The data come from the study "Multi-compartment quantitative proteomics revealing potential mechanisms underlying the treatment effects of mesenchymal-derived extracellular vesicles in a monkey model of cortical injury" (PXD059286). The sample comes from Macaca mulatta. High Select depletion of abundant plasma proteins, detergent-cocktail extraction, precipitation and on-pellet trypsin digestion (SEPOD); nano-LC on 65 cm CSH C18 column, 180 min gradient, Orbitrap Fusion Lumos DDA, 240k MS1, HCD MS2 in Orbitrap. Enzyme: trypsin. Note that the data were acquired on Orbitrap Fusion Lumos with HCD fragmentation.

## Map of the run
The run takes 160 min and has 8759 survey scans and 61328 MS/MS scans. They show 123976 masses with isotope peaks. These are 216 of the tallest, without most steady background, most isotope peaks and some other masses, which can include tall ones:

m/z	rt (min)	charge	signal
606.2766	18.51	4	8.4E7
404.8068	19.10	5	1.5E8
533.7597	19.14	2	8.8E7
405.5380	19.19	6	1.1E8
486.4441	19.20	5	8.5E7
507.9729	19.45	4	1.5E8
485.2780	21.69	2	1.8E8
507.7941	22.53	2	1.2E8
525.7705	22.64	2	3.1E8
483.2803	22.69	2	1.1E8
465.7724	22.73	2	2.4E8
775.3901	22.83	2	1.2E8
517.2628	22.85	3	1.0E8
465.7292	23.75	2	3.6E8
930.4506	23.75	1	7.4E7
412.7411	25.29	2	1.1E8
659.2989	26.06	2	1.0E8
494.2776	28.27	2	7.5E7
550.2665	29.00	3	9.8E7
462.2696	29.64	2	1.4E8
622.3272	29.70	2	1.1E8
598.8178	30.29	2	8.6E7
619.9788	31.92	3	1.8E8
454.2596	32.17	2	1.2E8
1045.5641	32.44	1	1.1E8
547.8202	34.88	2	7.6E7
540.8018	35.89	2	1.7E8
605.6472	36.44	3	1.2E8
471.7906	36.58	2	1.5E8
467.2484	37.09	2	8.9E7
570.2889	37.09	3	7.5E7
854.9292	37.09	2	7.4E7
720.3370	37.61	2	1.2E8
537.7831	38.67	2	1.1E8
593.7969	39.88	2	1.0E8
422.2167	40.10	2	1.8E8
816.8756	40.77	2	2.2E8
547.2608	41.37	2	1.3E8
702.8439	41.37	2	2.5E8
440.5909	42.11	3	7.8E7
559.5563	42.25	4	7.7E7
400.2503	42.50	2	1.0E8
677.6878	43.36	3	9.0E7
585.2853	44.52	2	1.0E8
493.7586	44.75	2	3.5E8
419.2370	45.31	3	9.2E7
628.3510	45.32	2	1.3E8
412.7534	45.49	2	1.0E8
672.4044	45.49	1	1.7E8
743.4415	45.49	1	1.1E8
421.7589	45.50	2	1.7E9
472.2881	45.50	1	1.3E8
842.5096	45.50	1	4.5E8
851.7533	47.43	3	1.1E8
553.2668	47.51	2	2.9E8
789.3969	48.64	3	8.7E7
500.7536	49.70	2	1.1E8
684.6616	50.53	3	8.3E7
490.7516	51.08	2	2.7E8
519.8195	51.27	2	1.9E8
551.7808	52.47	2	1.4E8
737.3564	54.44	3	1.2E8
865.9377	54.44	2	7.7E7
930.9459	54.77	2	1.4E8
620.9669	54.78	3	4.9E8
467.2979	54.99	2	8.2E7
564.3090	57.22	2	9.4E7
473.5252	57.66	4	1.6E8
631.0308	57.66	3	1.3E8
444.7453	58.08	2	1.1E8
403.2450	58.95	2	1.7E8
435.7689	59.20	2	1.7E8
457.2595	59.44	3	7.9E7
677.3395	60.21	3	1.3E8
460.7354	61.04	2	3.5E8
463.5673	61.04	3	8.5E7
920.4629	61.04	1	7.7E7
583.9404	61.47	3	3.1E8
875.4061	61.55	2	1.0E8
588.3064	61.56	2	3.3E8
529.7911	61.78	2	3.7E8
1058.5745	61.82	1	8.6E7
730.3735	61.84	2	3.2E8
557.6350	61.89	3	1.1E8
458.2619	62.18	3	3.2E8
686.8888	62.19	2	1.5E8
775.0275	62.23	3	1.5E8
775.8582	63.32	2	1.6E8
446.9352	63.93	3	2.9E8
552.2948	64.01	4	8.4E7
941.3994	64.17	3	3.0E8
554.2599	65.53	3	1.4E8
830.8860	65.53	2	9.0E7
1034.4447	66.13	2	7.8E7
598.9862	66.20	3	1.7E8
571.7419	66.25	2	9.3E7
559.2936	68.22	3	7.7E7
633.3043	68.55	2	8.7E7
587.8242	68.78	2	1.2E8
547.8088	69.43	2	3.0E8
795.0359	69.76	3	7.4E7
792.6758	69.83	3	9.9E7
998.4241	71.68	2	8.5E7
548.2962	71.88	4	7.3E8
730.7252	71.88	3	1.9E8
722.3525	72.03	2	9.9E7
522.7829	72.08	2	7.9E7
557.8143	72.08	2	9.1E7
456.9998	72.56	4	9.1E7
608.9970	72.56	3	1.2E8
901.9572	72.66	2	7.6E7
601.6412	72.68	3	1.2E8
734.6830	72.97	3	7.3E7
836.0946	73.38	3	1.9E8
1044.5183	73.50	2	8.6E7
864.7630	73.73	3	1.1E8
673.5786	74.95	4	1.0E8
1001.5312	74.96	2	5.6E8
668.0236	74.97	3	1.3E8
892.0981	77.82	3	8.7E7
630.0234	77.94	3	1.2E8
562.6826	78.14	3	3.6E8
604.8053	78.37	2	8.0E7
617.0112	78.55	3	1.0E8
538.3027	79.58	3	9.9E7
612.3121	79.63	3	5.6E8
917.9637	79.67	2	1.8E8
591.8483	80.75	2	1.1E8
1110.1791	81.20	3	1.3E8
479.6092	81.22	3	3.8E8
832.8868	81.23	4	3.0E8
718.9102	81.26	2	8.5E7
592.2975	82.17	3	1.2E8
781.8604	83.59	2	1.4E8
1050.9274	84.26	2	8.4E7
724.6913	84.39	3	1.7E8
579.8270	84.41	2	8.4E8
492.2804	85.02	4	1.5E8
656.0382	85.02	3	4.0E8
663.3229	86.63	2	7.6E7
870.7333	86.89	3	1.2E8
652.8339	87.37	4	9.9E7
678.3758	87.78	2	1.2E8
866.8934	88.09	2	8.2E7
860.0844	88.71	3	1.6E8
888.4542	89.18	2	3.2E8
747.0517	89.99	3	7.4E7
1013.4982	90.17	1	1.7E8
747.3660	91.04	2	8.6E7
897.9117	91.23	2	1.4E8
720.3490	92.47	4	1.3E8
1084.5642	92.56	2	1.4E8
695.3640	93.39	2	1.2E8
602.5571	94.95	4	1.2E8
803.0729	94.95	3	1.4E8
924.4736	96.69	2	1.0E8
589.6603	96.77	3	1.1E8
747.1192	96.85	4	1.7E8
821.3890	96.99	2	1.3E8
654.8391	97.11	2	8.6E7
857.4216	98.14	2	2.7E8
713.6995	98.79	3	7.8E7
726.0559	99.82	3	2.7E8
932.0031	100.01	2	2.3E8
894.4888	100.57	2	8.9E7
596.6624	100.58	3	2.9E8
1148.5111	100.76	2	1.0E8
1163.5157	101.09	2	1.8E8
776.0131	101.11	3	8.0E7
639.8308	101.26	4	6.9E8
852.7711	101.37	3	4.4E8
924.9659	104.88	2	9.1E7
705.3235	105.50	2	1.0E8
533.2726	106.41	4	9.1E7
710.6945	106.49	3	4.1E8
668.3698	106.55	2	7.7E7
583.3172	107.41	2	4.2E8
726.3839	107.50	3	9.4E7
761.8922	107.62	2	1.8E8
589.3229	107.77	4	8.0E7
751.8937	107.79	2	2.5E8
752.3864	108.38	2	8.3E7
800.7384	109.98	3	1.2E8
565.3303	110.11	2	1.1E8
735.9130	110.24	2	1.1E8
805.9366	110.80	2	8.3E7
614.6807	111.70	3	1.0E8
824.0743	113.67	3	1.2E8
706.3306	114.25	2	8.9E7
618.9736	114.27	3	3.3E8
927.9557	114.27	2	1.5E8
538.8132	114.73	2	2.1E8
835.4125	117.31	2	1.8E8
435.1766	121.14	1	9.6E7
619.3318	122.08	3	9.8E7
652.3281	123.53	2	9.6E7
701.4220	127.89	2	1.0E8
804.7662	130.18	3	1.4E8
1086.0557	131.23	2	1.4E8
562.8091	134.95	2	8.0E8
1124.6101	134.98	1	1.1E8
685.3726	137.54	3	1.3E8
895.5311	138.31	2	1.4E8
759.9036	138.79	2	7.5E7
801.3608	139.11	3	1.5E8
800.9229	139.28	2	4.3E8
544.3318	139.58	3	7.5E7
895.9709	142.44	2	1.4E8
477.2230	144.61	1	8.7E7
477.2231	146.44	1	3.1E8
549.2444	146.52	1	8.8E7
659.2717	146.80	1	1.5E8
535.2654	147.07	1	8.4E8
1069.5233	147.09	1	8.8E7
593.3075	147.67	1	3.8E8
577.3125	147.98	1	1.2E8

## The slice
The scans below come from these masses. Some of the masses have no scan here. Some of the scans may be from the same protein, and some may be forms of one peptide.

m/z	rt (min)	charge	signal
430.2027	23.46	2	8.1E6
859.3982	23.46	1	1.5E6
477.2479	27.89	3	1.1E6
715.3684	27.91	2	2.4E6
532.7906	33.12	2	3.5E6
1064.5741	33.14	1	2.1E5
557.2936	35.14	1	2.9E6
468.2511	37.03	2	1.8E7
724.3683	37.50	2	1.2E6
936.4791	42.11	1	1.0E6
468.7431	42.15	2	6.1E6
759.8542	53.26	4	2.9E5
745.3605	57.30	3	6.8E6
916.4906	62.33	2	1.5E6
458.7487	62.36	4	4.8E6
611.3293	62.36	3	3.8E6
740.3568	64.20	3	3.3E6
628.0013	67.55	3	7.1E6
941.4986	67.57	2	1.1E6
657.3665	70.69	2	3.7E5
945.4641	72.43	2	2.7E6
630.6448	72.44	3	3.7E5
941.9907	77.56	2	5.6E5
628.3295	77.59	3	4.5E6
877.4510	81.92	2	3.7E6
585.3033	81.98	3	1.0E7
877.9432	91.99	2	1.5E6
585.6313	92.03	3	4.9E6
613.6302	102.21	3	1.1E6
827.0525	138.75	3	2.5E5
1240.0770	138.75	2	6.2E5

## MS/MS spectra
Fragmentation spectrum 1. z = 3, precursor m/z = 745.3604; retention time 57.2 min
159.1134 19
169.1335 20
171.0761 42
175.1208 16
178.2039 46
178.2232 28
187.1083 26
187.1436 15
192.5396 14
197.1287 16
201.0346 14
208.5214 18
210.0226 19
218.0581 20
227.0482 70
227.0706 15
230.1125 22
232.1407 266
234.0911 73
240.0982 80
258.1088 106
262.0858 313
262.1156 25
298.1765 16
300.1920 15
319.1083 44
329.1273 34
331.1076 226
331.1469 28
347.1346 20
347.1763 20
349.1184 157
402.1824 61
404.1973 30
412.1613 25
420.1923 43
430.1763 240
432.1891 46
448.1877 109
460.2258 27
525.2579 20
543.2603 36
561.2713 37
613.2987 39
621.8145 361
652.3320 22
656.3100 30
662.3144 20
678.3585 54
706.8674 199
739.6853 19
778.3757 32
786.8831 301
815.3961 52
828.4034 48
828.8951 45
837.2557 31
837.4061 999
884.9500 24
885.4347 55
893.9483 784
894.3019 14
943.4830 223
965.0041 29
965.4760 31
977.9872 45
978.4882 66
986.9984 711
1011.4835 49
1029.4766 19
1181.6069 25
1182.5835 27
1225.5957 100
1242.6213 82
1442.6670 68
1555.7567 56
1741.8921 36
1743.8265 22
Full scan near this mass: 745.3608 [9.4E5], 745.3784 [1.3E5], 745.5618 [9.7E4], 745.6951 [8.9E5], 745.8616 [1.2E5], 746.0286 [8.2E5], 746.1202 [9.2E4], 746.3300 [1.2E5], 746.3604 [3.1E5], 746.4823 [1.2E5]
Candidate peptides:
1. TC[Carbamidomethyl]SVITC[Carbamidomethyl]GIPVTNGTP[Oxidation]GRDGR, probability 75%
2. something else, probability 25%
Fragment annotation: 159.1134 = SV-CO internal, 169.1335 = PV-CO internal, 171.0761 = P[Oxidation]G internal, 175.1208 = y1, 187.1083 = SV internal, 197.1287 = PV internal, 218.0581 = C[Carbamidomethyl]G internal, 232.1407 = y2, 234.0911 = a2, 262.0858 = b2, 298.1765 = PVT internal, 300.1920 = SVI internal, 319.1083 = TC[Carbamidomethyl]G internal, 331.1076 = b3-H2O, 331.1469 = C[Carbamidomethyl]GI internal, 349.1184 = b3, 420.1923 = a4, 430.1763 = b4-H2O, 432.1891 = ITC[Carbamidomethyl]G internal, 448.1877 = b4, 460.2258 = C[Carbamidomethyl]SVI internal, 543.2603 = b5-H2O, 561.2713 = b5, 613.2987 = y12-NH3(2+), 621.8145 = y12(2+), 656.3100 = y6-NH3, 662.3144 = b6, 678.3585 = y13(2+), 706.8674 = y14(2+), 739.6853 = precursor-NH3(3+), 778.3757 = y15-NH3(2+), 786.8831 = y15(2+), 828.4034 = y16-H2O(2+), 828.8951 = y16-NH3(2+), 837.4061 = y16(2+), 884.9500 = y17-H2O(2+), 885.4347 = y17-NH3(2+), 893.9483 = y17(2+), 943.4830 = y18(2+), 977.9872 = y19-H2O(2+), 978.4882 = y19-NH3(2+), 986.9984 = y19(2+), 1029.4766 = y10-NH3, 1225.5957 = y12-NH3, 1242.6213 = y12, 1442.6670 = b14-H2O

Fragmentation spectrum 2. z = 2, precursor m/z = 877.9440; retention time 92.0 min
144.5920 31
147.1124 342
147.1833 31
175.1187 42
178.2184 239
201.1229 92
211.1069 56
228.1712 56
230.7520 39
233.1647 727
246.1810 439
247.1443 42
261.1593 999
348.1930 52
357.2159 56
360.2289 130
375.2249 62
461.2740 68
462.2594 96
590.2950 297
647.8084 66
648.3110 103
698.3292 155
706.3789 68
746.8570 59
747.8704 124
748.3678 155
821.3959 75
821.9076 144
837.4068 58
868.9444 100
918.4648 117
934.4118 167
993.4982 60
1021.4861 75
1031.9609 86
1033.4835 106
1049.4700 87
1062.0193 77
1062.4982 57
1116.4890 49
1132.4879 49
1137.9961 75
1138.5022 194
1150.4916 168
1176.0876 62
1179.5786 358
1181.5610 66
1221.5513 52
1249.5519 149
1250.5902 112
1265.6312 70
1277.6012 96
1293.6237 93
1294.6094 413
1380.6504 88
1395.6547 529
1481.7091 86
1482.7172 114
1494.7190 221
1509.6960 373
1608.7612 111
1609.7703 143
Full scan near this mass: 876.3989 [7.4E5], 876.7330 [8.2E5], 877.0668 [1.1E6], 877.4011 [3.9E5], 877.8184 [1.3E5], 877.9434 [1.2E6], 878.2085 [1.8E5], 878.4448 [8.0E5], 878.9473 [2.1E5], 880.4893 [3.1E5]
Candidate peptides:
1. LFVTN[Deamidated]GERMPFSEVK, probability 99%
Fragment annotation: 147.1124 = y1, 201.1229 = VT internal, 228.1712 = y2-H2O, 233.1647 = a2, 246.1810 = y2, 247.1443 = FV internal, 261.1593 = b2, 348.1930 = FVT internal, 357.2159 = y3-H2O, 360.2289 = b3, 375.2249 = y3, 461.2740 = b4, 462.2594 = y4, 590.2950 = y10(2+), 647.8084 = y11(2+), 648.3110 = y11(2+) M+1, 698.3292 = y12(2+), 706.3789 = y6, 747.8704 = y13(2+), 748.3678 = y13(2+) M+1, 821.3959 = y14(2+), 837.4068 = y7, 868.9444 = precursor-H2O(2+), 918.4648 = b8, 1179.5786 = y10, 1265.6312 = a11, 1277.6012 = y11-NH3, 1293.6237 = b11, 1294.6094 = y11, 1380.6504 = b12, 1395.6547 = y12, 1481.7091 = a13, 1482.7172 = a13 M+1, 1494.7190 = y13, 1509.6960 = b13, 1608.7612 = b14, 1609.7703 = b14 M+1

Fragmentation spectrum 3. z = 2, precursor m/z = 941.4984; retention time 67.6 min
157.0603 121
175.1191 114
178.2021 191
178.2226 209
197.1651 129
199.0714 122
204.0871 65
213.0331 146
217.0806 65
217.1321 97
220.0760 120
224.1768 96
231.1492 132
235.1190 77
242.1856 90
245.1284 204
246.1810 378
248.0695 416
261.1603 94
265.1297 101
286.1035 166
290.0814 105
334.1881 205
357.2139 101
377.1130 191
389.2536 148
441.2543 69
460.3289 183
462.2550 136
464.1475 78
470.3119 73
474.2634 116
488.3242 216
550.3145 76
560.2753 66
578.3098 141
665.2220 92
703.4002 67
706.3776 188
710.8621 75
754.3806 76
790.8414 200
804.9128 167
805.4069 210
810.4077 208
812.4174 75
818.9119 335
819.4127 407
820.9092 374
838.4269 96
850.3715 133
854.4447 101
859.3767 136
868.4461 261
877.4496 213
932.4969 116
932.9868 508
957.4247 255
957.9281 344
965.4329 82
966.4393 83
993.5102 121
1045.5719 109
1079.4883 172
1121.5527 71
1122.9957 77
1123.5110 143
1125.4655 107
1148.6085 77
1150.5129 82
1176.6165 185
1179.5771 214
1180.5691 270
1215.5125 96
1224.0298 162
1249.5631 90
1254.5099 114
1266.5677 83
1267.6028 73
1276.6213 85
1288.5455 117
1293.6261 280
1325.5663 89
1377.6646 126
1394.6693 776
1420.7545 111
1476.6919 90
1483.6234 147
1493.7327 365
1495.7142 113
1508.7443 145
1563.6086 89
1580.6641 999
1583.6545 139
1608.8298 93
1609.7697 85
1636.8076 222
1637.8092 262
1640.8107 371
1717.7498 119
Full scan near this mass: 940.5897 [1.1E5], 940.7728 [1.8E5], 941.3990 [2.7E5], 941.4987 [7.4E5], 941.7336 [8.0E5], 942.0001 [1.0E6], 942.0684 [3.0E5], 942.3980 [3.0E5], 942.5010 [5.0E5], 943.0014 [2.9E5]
Relative to scan 2, this peptide measures about 127.11 Da heavier. Recurring here: that scan's y2, y4, y6 and y10. Shifted by that mass: scan 2's b8 to 1045.5719 (b9 here), b11 to 1420.7545 (b12 here), b13 to 1636.8076 (b14 here).
Candidate peptides:
1. KLFVTNGERMPFSEVK, probability 99%
Fragment annotation: 199.0714 = SE-H2O internal, 217.0806 = SE internal, 217.1321 = PF-CO internal, 224.1768 = b2-H2O, 242.1856 = b2, 245.1284 = PF internal, 246.1810 = y2, 261.1603 = LF internal, 357.2139 = y3-H2O, 389.2536 = b3, 460.3289 = a4, 462.2550 = y4, 470.3119 = b4-H2O, 488.3242 = b4, 703.4002 = b6, 706.3776 = y6, 710.8621 = b12(2+), 754.3806 = b13(2+), 810.4077 = b14-NH3(2+), 818.9119 = b14(2+), 819.4127 = y7-H2O, 820.9092 = y14(2+), 868.4461 = b15(2+), 877.4496 = y15(2+), 932.4969 = precursor-H2O(2+), 932.9868 = precursor-NH3(2+), 993.5102 = y8, 1045.5719 = b9, 1176.6165 = b10, 1179.5771 = y10, 1276.6213 = y11-NH3, 1293.6261 = y11, 1377.6646 = y12-NH3, 1394.6693 = y12, 1420.7545 = b12, 1476.6919 = y13-NH3, 1493.7327 = y13, 1636.8076 = b14, 1637.8092 = b14 M+1, 1640.8107 = y14
Apparently also in the isolation window: SC[Carbamidomethyl]ESNSPFPVHPGTAEC[Carbamidomethyl]C[Carbamidomethyl]TTEGLER (3+, m/z 941.40): 175.1191 = y1, 248.0695 = b2, 377.1130 = b3, 474.2634 = y4, 665.2220 = b6, 805.4069 = y7, 965.4329 = y8, 1125.4655 = y9, 1254.5099 = y10, 1580.6641 = y14

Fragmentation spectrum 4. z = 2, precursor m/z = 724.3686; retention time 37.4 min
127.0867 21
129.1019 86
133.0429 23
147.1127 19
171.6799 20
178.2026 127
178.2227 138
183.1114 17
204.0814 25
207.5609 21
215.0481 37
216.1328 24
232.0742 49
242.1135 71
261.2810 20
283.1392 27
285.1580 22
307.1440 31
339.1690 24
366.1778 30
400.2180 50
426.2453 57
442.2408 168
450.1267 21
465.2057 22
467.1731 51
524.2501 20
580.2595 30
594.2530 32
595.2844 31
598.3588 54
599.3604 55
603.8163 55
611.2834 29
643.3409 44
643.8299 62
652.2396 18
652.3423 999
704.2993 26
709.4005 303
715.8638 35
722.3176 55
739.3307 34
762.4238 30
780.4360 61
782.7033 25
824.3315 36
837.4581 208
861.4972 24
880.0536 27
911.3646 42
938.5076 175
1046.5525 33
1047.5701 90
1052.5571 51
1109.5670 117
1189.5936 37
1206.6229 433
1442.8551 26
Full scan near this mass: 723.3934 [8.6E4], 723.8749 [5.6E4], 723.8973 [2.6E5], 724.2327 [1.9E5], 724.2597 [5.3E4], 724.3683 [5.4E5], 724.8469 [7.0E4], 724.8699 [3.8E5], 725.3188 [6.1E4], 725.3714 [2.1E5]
Candidate peptides:
1. SGPPGNTGAPGIP[Oxidation]GPR, probability 55%
2. SGPPGNTGAP[Oxidation]GIPGPR, probability 15%
3. something else, probability 30%
Fragment annotation, assuming the first: 242.1135 = b3, 283.1392 = GAPG internal, 339.1690 = b4, 366.1778 = PPGN internal, 442.2408 = y4, 524.2501 = PPGNTG internal, 594.2530 = b7-NH3, 603.8163 = y13(2+), 611.2834 = b7, 643.3409 = y14-H2O(2+), 643.8299 = y14-NH3(2+), 652.3423 = y14(2+), 709.4005 = y7, 722.3176 = b9-NH3, 739.3307 = b9, 780.4360 = y8, 837.4581 = y9, 938.5076 = y10, 1052.5571 = y11, 1109.5670 = y12, 1189.5936 = y13-NH3, 1206.6229 = y13

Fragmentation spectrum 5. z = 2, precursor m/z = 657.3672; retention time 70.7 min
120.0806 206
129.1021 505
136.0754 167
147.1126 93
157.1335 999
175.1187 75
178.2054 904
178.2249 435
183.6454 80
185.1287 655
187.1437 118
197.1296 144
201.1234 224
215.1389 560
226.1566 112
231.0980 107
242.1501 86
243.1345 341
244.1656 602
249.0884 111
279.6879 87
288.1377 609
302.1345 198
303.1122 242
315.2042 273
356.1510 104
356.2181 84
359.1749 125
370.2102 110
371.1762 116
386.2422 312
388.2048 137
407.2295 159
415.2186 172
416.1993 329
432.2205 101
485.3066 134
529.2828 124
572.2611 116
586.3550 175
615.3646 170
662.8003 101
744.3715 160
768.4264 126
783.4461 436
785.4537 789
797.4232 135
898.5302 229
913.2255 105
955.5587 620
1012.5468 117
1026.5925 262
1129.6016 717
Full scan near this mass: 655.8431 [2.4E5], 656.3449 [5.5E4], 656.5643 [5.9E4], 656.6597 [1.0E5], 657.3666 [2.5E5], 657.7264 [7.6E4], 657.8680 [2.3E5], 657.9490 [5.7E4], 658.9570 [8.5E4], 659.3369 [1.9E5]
Candidate peptides:
1. ALCAGLQATVAAPK, probability 99%
Fragment annotation: 129.1021 = y1-H2O, 147.1126 = y1, 157.1335 = a2, 185.1287 = b2, 201.1234 = TV internal, 226.1566 = y2-H2O, 242.1501 = LQ internal, 244.1656 = y2, 288.1377 = b3, 315.2042 = y3, 359.1749 = b4, 370.2102 = AGLQ internal, 386.2422 = y4, 416.1993 = b5, 485.3066 = y5, 529.2828 = b6, 586.3550 = y6, 768.4264 = y8-NH3, 785.4537 = y8, 898.5302 = y9, 955.5587 = y10, 1026.5925 = y11, 1129.6016 = y12

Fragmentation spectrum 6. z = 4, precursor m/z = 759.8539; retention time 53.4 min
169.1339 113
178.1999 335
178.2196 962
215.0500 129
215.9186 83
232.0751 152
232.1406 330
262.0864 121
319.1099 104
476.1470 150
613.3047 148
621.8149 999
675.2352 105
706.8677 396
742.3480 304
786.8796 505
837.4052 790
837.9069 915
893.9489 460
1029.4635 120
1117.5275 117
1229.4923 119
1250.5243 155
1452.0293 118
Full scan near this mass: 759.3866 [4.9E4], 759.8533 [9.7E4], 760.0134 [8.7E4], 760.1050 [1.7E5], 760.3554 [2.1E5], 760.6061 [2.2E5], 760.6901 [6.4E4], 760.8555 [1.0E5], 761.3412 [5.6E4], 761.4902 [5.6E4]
Candidate peptides:
1. AC[Carbamidomethyl]EDAQKTC[Carbamidomethyl]SVITC[Carbamidomethyl]GIPVTNGTP[Oxidation]GRDGR, probability 40%
2. something else, probability 60%
Fragment annotation: 232.0751 = b2, 232.1406 = y2, 262.0864 = TC[Carbamidomethyl] internal, 319.1099 = TC[Carbamidomethyl]G internal, 476.1470 = b4, 613.3047 = y12-NH3(2+), 621.8149 = y12(2+), 675.2352 = b6, 706.8677 = y14(2+), 786.8796 = y15(2+), 837.4052 = y16(2+), 837.9069 = y16(2+) M+1, 893.9489 = y17(2+), 1029.4635 = y10-NH3, 1117.5275 = y21(2+), 1250.5243 = b11

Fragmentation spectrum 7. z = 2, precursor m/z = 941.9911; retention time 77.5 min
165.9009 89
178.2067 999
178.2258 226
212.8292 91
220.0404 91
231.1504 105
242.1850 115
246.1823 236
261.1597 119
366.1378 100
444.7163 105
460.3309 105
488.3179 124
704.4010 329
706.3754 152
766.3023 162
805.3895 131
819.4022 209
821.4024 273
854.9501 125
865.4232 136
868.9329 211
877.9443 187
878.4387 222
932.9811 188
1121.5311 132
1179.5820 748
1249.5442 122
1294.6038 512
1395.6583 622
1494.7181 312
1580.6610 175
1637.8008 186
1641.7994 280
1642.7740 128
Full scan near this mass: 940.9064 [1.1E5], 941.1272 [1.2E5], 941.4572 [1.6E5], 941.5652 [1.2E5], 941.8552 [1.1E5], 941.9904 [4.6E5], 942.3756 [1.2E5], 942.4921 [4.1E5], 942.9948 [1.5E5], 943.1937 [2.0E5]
Against scan 3, this peptide measures about 0.99 Da heavier. The peaks in common include that scan's b2, b4, y2, y6 and y10. Shifted by that mass, divided by the ion's charge: that scan's b6 to 704.4010, b14 to 1637.8008, b14(2+) to 819.4022, b15(2+) to 868.9329, y11 to 1294.6038.
Candidate peptides:
1. KLFVTN[Deamidated]GERMPFSEVK, probability 99%
Fragment annotation: 242.1850 = b2, 246.1823 = y2, 261.1597 = LF internal, 460.3309 = a4, 488.3179 = b4, 704.4010 = b6, 706.3754 = y6, 819.4022 = b14(2+), 821.4024 = y14(2+), 868.9329 = b15(2+), 877.9443 = y15(2+), 878.4387 = y15(2+) M+1, 932.9811 = precursor-H2O(2+), 1179.5820 = y10, 1294.6038 = y11, 1395.6583 = y12, 1494.7181 = y13, 1637.8008 = b14, 1641.7994 = y14

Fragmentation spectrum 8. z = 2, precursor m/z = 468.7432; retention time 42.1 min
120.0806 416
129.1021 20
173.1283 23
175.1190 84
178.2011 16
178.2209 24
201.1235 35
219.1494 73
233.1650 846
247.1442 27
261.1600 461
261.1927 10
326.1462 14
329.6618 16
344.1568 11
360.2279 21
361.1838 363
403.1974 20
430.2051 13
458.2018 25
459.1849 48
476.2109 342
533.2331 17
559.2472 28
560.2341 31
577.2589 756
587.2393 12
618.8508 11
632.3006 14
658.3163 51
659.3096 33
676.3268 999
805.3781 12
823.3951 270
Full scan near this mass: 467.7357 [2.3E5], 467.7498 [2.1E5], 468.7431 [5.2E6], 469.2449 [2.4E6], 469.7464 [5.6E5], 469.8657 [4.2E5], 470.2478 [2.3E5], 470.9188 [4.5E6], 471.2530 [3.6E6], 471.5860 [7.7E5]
Against scan 2, this peptide measures about 818.40 Da lighter. Shared peaks include that scan's b2 and b3. Shifted by that mass: scan 2's y10 to 361.1838 (y3 here), y11 to 476.2109 (y4 here), y12 to 577.2589 (y5 here), y13 to 676.3268 (y6 here).
Candidate peptides:
1. LFVTN[Deamidated]GER, probability 99%
Fragment annotation: 120.0806 = immonium F, 173.1283 = VT-CO internal, 175.1190 = y1, 201.1235 = VT internal, 219.1494 = FV-CO internal, 233.1650 = a2, 247.1442 = FV internal, 261.1600 = b2, 329.6618 = y6-H2O(2+), 344.1568 = y3-NH3, 360.2279 = b3, 361.1838 = y3, 403.1974 = y7-H2O(2+), 458.2018 = y4-H2O, 459.1849 = y4-NH3, 476.2109 = y4, 559.2472 = y5-H2O, 560.2341 = y5-NH3, 577.2589 = y5, 658.3163 = y6-H2O, 676.3268 = y6, 805.3781 = y7-H2O, 823.3951 = y7

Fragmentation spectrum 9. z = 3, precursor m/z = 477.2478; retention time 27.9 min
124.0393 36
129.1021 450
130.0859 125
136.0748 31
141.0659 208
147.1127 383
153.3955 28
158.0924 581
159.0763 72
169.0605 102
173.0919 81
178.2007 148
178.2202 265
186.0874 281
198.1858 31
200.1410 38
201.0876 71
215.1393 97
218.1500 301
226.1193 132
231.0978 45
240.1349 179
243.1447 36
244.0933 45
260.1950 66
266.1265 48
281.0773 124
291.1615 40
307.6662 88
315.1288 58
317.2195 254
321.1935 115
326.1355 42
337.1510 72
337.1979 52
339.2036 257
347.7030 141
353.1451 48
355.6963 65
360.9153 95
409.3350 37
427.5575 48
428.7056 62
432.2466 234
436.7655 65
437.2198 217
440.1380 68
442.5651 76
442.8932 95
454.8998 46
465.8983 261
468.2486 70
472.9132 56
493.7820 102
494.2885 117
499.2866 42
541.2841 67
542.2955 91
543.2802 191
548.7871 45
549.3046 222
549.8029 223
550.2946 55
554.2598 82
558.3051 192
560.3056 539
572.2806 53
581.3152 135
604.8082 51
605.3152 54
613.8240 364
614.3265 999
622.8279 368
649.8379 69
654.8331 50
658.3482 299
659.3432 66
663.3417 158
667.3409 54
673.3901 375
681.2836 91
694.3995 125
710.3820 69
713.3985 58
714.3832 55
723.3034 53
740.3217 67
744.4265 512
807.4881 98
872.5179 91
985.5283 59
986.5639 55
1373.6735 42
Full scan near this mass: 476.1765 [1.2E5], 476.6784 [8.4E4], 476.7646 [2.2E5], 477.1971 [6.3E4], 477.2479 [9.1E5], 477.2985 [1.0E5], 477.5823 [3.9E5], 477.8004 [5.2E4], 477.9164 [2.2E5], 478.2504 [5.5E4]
Candidate peptides:
1. NAEENKAIQDVAK, probability 99%
Fragment annotation: 129.1021 = y1-H2O, 130.0859 = y1-NH3, 147.1127 = y1, 158.0924 = a2, 169.0605 = b2-NH3, 173.0919 = AE-CO internal, 186.0874 = b2, 200.1410 = y2-H2O, 201.0876 = AE internal, 218.1500 = y2, 243.1447 = NK internal, 244.0933 = EN internal, 315.1288 = b3, 317.2195 = y3, 337.1979 = y6(2+), 432.2466 = y4, 436.7655 = y8(2+), 493.7820 = y9(2+), 494.2885 = y9(2+) M+1, 542.2955 = y5-H2O, 543.2802 = y5-NH3, 549.3046 = y10-H2O(2+), 549.8029 = y10-H2O(2+) M+1, 558.3051 = y10(2+), 560.3056 = y5, 613.8240 = y11-H2O(2+), 622.8279 = y11(2+), 649.8379 = y12-NH3(2+), 658.3482 = y12(2+), 673.3901 = y6, 740.3217 = b7-NH3, 744.4265 = y7, 872.5179 = y8, 986.5639 = y9

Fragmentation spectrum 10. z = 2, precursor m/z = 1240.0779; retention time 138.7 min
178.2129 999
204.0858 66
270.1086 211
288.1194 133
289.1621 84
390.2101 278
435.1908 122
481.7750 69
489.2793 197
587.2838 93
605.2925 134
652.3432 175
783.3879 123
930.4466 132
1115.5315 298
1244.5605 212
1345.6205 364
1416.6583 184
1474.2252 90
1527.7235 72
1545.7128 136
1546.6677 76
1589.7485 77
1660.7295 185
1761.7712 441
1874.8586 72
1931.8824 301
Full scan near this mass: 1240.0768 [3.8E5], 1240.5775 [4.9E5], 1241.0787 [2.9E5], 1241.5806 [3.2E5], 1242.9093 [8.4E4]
Candidate peptides:
1. DTAFLGITDEATEGQFMYVTGGR, probability 99%
Fragment annotation: 270.1086 = b3-H2O, 288.1194 = b3, 289.1621 = y3, 390.2101 = y4, 435.1908 = b4, 489.2793 = y5, 587.2838 = b6-H2O, 605.2925 = b6, 652.3432 = y6, 783.3879 = y7, 930.4466 = y8, 1115.5315 = y10, 1345.6205 = y12, 1416.6583 = y13, 1545.7128 = y14, 1660.7295 = y15, 1761.7712 = y16, 1874.8586 = y17, 1931.8824 = y18

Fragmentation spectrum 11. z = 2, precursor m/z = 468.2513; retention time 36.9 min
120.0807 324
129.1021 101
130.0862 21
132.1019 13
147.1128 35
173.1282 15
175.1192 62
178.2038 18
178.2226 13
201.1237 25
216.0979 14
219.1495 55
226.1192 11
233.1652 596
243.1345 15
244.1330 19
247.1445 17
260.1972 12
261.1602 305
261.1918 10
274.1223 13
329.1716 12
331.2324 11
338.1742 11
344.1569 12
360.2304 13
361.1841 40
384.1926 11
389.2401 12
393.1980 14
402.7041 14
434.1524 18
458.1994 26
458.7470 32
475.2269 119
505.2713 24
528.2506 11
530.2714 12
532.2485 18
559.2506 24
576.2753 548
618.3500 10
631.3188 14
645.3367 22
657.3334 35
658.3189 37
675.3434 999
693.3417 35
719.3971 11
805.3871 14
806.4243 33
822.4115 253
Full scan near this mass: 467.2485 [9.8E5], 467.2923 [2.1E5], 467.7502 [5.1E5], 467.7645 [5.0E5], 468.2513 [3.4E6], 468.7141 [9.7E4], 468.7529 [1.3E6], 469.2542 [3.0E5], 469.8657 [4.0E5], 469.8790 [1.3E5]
Compared with scan 8, the neutral mass is about 0.98 Da lighter. Shared peaks include that scan's b2, b3, y1 and y3. Moved by the same mass: scan 8's y4 to 475.2269, y5 to 576.2753, y6 to 675.3434, y7 to 822.4115.
Candidate peptides:
1. LFVTNGER, probability 99%
Fragment annotation: 120.0807 = immonium F, 173.1282 = VT-CO internal, 175.1192 = y1, 201.1237 = VT internal, 216.0979 = TN internal, 219.1495 = FV-CO internal, 233.1652 = a2, 247.1445 = FV internal, 261.1602 = b2, 329.1716 = y6-H2O(2+), 338.1742 = y6(2+), 344.1569 = y3-NH3, 360.2304 = b3, 361.1841 = y3, 402.7041 = y7-H2O(2+), 458.1994 = y4-NH3, 475.2269 = y4, 559.2506 = y5-NH3, 576.2753 = y5, 657.3334 = y6-H2O, 658.3189 = y6-NH3, 675.3434 = y6, 805.3871 = y7-NH3, 822.4115 = y7

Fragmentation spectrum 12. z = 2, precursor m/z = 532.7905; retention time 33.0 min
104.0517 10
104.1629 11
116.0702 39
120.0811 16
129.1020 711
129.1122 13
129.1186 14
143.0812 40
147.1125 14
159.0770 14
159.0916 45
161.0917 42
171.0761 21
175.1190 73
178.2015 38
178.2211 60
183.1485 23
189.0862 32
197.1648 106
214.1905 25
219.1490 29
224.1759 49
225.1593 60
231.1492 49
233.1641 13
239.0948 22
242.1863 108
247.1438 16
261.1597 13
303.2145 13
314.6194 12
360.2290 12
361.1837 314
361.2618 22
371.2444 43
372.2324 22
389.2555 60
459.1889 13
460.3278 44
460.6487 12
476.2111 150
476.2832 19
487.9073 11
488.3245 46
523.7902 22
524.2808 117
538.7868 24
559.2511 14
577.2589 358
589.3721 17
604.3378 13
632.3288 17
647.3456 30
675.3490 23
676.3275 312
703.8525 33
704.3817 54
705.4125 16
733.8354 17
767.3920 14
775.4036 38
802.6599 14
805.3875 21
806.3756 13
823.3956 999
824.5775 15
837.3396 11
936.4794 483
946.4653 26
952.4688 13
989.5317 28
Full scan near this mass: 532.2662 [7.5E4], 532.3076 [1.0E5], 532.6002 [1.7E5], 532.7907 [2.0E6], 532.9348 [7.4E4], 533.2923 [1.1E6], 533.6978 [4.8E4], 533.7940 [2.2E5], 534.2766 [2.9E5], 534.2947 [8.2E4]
Compared with scan 8, the neutral mass is about 128.09 Da heavier. Shared peaks include scan 8's y1, y3, y4, y5, y6 and y7. Shifted by that mass: scan 8's b2 to 389.2555 (b3 here), b3 to 488.3245 (b4 here).
Candidate peptides:
1. KLFVTN[Deamidated]GER, probability 99%
Fragment annotation: 120.0811 = immonium F, 129.1122 = immonium R, 175.1190 = y1, 214.1905 = a2, 219.1490 = FV-CO internal, 224.1759 = b2-H2O, 225.1593 = b2-NH3, 233.1641 = LF-CO internal, 242.1863 = b2, 247.1438 = FV internal, 261.1597 = LF internal, 360.2290 = LFV internal, 361.1837 = y3, 361.2618 = a3, 371.2444 = b3-H2O, 372.2324 = b3-NH3, 389.2555 = b3, 459.1889 = y4-NH3, 460.3278 = a4, 476.2111 = y4, 488.3245 = b4, 523.7902 = precursor-H2O(2+), 524.2808 = precursor-NH3(2+), 559.2511 = y5-H2O, 577.2589 = y5, 589.3721 = b5, 676.3275 = y6, 805.3875 = y7-H2O, 806.3756 = y7-NH3, 823.3956 = y7, 936.4794 = y8

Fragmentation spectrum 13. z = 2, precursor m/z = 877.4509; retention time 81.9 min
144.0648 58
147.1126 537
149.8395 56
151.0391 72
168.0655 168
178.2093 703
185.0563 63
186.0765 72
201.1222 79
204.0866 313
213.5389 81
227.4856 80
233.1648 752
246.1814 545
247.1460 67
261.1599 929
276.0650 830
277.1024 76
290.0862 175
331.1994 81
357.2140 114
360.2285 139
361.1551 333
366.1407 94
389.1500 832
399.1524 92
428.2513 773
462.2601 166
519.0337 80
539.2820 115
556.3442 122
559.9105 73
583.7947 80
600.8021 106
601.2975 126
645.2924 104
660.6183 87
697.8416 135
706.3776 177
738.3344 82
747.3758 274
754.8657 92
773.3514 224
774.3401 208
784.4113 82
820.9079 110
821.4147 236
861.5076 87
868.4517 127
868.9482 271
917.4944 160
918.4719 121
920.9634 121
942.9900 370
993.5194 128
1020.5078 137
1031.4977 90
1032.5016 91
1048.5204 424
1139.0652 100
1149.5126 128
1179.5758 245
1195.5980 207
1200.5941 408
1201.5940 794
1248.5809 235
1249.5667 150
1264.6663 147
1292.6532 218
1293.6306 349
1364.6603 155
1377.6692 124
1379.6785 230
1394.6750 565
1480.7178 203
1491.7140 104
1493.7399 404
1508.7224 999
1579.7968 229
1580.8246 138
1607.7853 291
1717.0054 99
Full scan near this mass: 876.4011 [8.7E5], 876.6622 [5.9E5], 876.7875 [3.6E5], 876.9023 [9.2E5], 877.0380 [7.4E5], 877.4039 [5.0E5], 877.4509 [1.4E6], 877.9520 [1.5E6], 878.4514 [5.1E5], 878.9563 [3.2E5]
Relative to scan 2, the neutral mass is about 0.99 Da lighter. Shared peaks include that scan's b2, b3, y1, y2, y4, y6 and y10. Moved by the same mass: that scan's b8 to 917.4944, b11 to 1292.6532, b12 to 1379.6785, b13 to 1508.7224, b14 to 1607.7853.
Candidate peptides:
1. LFVTNGERMPFSEVK, probability 99%
Fragment annotation: 147.1126 = y1, 201.1222 = VT internal, 233.1648 = a2, 246.1814 = y2, 247.1460 = FV internal, 261.1599 = b2, 357.2140 = y3-H2O, 360.2285 = b3, 462.2601 = y4, 697.8416 = y12(2+), 706.3776 = y6, 747.3758 = y13(2+), 754.8657 = b13(2+), 820.9079 = y14(2+), 868.4517 = precursor-H2O(2+), 868.9482 = precursor-NH3(2+), 917.4944 = b8, 993.5194 = y8, 1031.4977 = b9-NH3, 1032.5016 = b9-NH3 M+1, 1048.5204 = b9, 1179.5758 = y10, 1292.6532 = b11, 1293.6306 = y11, 1379.6785 = b12, 1394.6750 = y12, 1480.7178 = a13, 1493.7399 = y13, 1508.7224 = b13, 1579.7968 = a14, 1607.7853 = b14
Apparently also in the isolation window: C[Carbamidomethyl]DIYPGEDFVQPPSK (2+, m/z 876.40): 276.0650 = b2, 331.1994 = y3, 389.1500 = b3, 428.2513 = y4, 1200.5941 = y11

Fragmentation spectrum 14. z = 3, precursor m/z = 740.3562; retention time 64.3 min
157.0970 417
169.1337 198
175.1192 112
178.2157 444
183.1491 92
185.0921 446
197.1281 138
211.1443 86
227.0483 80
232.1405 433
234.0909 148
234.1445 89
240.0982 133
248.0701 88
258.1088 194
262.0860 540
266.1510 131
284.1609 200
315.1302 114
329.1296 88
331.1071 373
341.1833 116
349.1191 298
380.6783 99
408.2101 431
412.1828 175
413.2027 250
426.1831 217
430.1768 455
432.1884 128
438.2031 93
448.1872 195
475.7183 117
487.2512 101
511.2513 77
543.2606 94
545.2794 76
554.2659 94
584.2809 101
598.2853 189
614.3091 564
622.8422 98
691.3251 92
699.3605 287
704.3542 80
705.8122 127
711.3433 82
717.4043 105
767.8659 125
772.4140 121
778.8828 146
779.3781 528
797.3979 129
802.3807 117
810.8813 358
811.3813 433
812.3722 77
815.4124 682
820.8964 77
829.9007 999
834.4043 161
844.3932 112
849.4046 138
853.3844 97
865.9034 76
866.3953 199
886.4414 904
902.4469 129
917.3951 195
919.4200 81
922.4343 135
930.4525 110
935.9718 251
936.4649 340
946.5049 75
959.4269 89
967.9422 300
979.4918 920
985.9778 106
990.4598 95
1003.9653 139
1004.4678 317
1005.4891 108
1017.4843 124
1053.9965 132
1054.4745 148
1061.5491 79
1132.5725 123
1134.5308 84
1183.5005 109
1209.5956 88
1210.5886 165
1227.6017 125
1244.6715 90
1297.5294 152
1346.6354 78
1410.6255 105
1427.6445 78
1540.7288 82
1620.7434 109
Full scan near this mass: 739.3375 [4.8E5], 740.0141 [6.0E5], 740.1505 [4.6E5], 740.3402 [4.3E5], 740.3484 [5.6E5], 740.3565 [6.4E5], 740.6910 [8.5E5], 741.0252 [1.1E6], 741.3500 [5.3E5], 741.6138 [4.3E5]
Candidate peptides:
1. TC[Carbamidomethyl]SVITC[Carbamidomethyl]GIPVTN[Deamidated]GTPGRDGR, probability 98%
Fragment annotation: 169.1337 = PV-CO internal, 175.1192 = y1, 183.1491 = IP-CO internal, 197.1281 = PV internal, 211.1443 = IP internal, 232.1405 = y2, 234.0909 = a2, 248.0701 = C[Carbamidomethyl]S internal, 262.0860 = b2, 331.1071 = b3-H2O, 349.1191 = b3, 408.2101 = y8(2+), 413.2027 = PVTN[Deamidated] internal, 430.1768 = b4-H2O, 432.1884 = ITC[Carbamidomethyl]G internal, 448.1872 = b4, 543.2606 = b5-H2O, 614.3091 = y12(2+), 699.3605 = y14(2+), 779.3781 = y15(2+), 797.3979 = y8-H2O, 815.4124 = y8, 820.8964 = y16-H2O(2+), 829.9007 = y16(2+), 886.4414 = y17(2+), 935.9718 = y18(2+), 979.4918 = y19(2+), 1209.5956 = y12-H2O, 1210.5886 = y12-NH3, 1227.6017 = y12, 1540.7288 = y15-NH3

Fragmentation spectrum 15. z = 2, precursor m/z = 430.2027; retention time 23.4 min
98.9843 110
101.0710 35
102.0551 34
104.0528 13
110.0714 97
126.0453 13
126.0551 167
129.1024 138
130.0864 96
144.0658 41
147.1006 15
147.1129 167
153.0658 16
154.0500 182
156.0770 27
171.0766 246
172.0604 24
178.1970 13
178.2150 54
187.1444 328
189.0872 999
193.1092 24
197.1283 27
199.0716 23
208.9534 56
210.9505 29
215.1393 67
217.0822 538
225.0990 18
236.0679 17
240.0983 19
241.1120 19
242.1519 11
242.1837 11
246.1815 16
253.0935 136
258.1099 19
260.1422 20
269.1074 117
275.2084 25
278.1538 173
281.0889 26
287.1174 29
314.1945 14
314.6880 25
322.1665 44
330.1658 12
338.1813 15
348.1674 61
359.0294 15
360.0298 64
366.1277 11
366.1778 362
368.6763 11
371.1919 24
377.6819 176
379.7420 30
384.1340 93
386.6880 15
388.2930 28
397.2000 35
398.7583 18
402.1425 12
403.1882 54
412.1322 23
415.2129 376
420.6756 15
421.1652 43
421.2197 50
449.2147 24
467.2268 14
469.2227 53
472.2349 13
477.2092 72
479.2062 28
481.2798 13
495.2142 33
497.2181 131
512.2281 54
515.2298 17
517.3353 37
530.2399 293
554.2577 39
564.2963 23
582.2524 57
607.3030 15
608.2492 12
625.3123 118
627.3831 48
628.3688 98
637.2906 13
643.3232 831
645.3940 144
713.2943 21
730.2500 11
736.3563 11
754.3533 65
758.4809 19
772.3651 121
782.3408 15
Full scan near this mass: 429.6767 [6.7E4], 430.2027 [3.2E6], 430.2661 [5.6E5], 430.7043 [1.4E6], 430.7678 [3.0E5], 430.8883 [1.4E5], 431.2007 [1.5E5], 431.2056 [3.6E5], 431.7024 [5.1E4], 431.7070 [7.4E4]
Candidate peptides:
1. SELDHMK, probability 99%
Fragment annotation: 102.0551 = immonium E, 104.0528 = immonium M, 110.0714 = immonium H, 129.1024 = y1-H2O, 130.0864 = y1-NH3, 147.1129 = y1, 189.0872 = a2, 199.0716 = b2-H2O, 217.0822 = b2, 225.0990 = DH-CO internal, 241.1120 = HM-CO internal, 253.0935 = DH internal, 260.1422 = y2-H2O, 269.1074 = HM internal, 278.1538 = y2, 322.1665 = y5(2+), 330.1658 = b3, 366.1778 = LDH internal, 377.6819 = y6-H2O(2+), 384.1340 = DHM internal, 386.6880 = y6(2+), 397.2000 = y3-H2O, 415.2129 = y3, 497.2181 = LDHM internal, 512.2281 = y4-H2O, 530.2399 = y4, 554.2577 = a5, 582.2524 = b5, 625.3123 = y5-H2O, 643.3232 = y5, 713.2943 = b6, 754.3533 = y6-H2O, 772.3651 = y6

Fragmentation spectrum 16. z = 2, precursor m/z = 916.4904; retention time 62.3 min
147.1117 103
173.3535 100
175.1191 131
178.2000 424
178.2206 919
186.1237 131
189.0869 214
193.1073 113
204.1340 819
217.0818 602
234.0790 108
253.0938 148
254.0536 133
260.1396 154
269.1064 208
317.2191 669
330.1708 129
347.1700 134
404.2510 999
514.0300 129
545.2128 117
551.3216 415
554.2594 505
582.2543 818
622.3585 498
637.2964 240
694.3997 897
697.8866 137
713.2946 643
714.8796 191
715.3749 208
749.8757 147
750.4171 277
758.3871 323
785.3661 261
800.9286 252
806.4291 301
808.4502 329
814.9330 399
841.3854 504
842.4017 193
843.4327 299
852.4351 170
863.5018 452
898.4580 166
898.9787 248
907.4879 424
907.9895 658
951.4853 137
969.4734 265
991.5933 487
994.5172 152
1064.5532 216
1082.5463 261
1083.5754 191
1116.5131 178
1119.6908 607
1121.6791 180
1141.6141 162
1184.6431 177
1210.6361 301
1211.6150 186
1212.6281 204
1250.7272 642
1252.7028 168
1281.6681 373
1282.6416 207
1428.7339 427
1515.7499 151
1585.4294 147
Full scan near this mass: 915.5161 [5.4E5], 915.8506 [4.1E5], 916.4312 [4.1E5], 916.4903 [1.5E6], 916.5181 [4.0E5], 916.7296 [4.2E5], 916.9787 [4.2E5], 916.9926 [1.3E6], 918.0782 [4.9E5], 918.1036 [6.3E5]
Compared with scan 15, the neutral mass is about 972.58 Da heavier. Shared peaks include that scan's b2, b3, b5, b6 and y1. Moved by the same mass, divided by the ion's charge: scan 15's y2 to 1250.7272 (y11 here), y5(2+) to 808.4502 (y14(2+) here).
Candidate peptides:
1. SELDHMKKLQAFSLGK, probability 99%
Fragment annotation: 147.1117 = y1, 186.1237 = y2-H2O, 189.0869 = a2, 204.1340 = y2, 217.0818 = b2, 253.0938 = DH internal, 269.1064 = HM internal, 317.2191 = y3, 330.1708 = b3, 347.1700 = QAF internal, 404.2510 = y4, 551.3216 = y5, 554.2594 = a5, 582.2543 = b5, 622.3585 = y6, 694.3997 = y12(2+), 713.2946 = b6, 714.8796 = b12(2+), 715.3749 = b12(2+) M+1, 749.8757 = b13-NH3(2+), 750.4171 = y7, 758.3871 = b13(2+), 806.4291 = b14-NH3(2+), 808.4502 = y14(2+), 814.9330 = b14(2+), 841.3854 = b7, 843.4327 = b15(2+), 863.5018 = y8, 907.4879 = precursor-H2O(2+), 907.9895 = precursor-NH3(2+), 951.4853 = b8-H2O, 969.4734 = b8, 991.5933 = y9, 1064.5532 = b9-H2O, 1119.6908 = y10, 1210.6361 = b10, 1250.7272 = y11, 1281.6681 = b11, 1428.7339 = b12, 1515.7499 = b13

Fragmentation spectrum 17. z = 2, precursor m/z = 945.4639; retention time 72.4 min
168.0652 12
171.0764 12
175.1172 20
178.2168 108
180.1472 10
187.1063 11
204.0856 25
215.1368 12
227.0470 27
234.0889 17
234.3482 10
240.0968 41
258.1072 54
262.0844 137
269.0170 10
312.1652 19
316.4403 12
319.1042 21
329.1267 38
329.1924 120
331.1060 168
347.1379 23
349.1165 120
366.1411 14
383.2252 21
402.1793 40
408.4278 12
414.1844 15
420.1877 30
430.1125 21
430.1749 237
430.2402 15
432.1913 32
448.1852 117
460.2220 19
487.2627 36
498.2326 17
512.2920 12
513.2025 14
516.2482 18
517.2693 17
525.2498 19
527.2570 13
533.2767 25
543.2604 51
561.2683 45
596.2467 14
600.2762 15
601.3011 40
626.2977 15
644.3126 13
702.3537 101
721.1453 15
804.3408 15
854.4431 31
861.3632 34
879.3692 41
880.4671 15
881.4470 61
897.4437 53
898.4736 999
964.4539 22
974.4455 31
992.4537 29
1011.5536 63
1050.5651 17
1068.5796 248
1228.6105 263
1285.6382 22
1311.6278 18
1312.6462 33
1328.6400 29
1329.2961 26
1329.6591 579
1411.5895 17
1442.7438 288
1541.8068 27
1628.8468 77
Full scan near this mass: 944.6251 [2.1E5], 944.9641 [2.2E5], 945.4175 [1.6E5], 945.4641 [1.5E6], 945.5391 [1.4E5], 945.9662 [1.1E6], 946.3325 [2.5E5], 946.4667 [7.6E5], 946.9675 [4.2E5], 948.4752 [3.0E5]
Compared with scan 14, the neutral mass is about 329.13 Da lighter. Recurring here: that scan's b2, b3, b4 and y1. Shifted by that mass: that scan's y12 to 898.4736 (y9 here).
Candidate peptides:
1. TC[Carbamidomethyl]SVITC[Carbamidomethyl]GIPVTNGTPGR, probability 99%
Fragment annotation: 175.1172 = y1, 187.1063 = SV internal, 215.1368 = IT internal, 234.0889 = a2, 262.0844 = b2, 312.1652 = y3-NH3, 319.1042 = TC[Carbamidomethyl]G internal, 329.1267 = C[Carbamidomethyl]SV-H2O internal, 329.1924 = y3, 331.1060 = b3-H2O, 347.1379 = C[Carbamidomethyl]SV internal, 349.1165 = b3, 420.1877 = a4, 430.1749 = b4-H2O, 430.2402 = y4, 432.1913 = ITC[Carbamidomethyl]G internal, 448.1852 = b4, 460.2220 = C[Carbamidomethyl]SVI internal, 487.2627 = y5, 533.2767 = a5, 543.2604 = b5-H2O, 561.2683 = b5, 601.3011 = y6, 644.3126 = b6-H2O, 702.3537 = y7, 804.3408 = b7-H2O, 861.3632 = b8-H2O, 879.3692 = b8, 880.4671 = y9-H2O, 881.4470 = y9-NH3, 898.4736 = y9, 964.4539 = a9, 974.4455 = b9-H2O, 992.4537 = b9, 1011.5536 = y10, 1050.5651 = y11-H2O, 1068.5796 = y11, 1228.6105 = y12, 1312.6462 = y13-NH3, 1329.6591 = y13, 1442.7438 = y14, 1541.8068 = y15, 1628.8468 = y16

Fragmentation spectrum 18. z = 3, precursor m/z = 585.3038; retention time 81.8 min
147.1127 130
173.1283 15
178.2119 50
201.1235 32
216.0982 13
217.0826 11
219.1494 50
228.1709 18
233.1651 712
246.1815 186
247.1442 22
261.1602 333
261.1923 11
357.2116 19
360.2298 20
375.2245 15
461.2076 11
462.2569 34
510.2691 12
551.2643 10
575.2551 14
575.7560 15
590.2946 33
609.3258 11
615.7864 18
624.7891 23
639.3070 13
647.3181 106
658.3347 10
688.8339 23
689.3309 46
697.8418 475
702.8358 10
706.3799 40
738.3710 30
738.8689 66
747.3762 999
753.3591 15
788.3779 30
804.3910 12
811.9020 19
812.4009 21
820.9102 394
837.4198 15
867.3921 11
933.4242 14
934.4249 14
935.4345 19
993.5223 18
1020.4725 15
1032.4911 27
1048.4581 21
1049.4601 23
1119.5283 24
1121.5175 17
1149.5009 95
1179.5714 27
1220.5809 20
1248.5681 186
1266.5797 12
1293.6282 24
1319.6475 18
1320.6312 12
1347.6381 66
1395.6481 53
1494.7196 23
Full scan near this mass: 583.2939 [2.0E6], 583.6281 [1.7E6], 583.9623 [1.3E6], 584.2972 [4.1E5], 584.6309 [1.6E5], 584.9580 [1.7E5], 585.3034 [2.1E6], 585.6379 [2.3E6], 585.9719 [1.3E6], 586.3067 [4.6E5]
The same neutral mass as scan 13, at another charge and at about the same time. Shared peaks include that scan's y2, y4, y6, y8, y11, y12(2+), y13(2+) and y14(2+).
Candidate peptides:
1. LFVTNGERMPFSEVK, probability 99%
Fragment annotation: 147.1127 = y1, 173.1283 = VT-CO internal, 201.1235 = VT internal, 216.0982 = TN internal, 217.0826 = SE internal, 219.1494 = FV-CO internal, 228.1709 = y2-H2O, 233.1651 = a2, 246.1815 = y2, 247.1442 = FV internal, 261.1602 = b2, 357.2116 = y3-H2O, 360.2298 = b3, 375.2245 = y3, 461.2076 = PFSE internal, 462.2569 = y4, 590.2946 = y10(2+), 609.3258 = y5, 647.3181 = y11(2+), 688.8339 = y12-H2O(2+), 689.3309 = y12-NH3(2+), 697.8418 = y12(2+), 706.3799 = y6, 738.3710 = y13-H2O(2+), 738.8689 = y13-NH3(2+), 747.3762 = y13(2+), 811.9020 = y14-H2O(2+), 812.4009 = y14-NH3(2+), 820.9102 = y14(2+), 837.4198 = y7, 993.5223 = y8, 1293.6282 = y11

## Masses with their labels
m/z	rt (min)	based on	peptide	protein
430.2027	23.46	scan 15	SELDHMK	MBL1
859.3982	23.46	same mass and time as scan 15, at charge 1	SELDHMK	MBL1
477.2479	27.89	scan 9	NAEENKAIQDVAK	MBL1
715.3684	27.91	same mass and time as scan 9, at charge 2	NAEENKAIQDVAK	MBL1
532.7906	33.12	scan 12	KLFVTN[Deamidated]GER	MBL1
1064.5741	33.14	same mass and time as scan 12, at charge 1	KLFVTN[Deamidated]GER	MBL1
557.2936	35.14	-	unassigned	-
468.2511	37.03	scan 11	LFVTNGER	MBL1
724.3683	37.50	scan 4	SGPPGNTGAPGIP[Oxidation]GPR (uncertain)	MBL1, if the peptide is right
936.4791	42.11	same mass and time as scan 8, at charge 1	LFVTN[Deamidated]GER	MBL1
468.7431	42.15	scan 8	LFVTN[Deamidated]GER	MBL1
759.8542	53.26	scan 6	AC[Carbamidomethyl]EDAQKTC[Carbamidomethyl]SVITC[Carbamidomethyl]GIPVTNGTP[Oxidation]GRDGR (only a guess)	MBL1, if the peptide is right
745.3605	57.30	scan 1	TC[Carbamidomethyl]SVITC[Carbamidomethyl]GIPVTNGTP[Oxidation]GRDGR (uncertain)	MBL1, if the peptide is right
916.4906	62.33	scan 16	SELDHMKKLQAFSLGK	MBL1
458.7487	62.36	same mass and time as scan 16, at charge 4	SELDHMKKLQAFSLGK	MBL1
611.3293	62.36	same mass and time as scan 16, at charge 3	SELDHMKKLQAFSLGK	MBL1
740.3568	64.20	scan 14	TC[Carbamidomethyl]SVITC[Carbamidomethyl]GIPVTN[Deamidated]GTPGRDGR	MBL1
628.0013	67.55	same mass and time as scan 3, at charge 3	KLFVTNGERMPFSEVK	MBL1
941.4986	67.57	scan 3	KLFVTNGERMPFSEVK	MBL1
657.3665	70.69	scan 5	ALCAGLQATVAAPK	MBL1
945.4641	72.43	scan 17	TC[Carbamidomethyl]SVITC[Carbamidomethyl]GIPVTNGTPGR	MBL1
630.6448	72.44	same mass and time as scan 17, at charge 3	TC[Carbamidomethyl]SVITC[Carbamidomethyl]GIPVTNGTPGR	MBL1
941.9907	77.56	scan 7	KLFVTN[Deamidated]GERMPFSEVK	MBL1
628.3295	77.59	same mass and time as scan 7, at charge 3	KLFVTN[Deamidated]GERMPFSEVK	MBL1
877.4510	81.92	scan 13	LFVTNGERMPFSEVK	MBL1
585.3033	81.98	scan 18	LFVTNGERMPFSEVK	MBL1
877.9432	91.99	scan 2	LFVTN[Deamidated]GERMPFSEVK	MBL1
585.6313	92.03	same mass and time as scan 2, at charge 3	LFVTN[Deamidated]GERMPFSEVK	MBL1
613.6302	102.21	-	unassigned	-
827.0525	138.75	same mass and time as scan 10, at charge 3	DTAFLGITDEATEGQFMYVTGGR	MBL1
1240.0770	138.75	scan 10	DTAFLGITDEATEGQFMYVTGGR	MBL1

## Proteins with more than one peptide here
- Scans 2, 3, 5, 7, 8, 9, 10, 11, 12, 13, 14, 15, 16, 17 and 18: 11 peptides of Mannose-binding protein C (MBL1, A0A5F7ZTL1). These scans cover residues 31-51, 118-133 and 138-203 of its 275 residues. Scans 1, 4 and 6 may belong here too.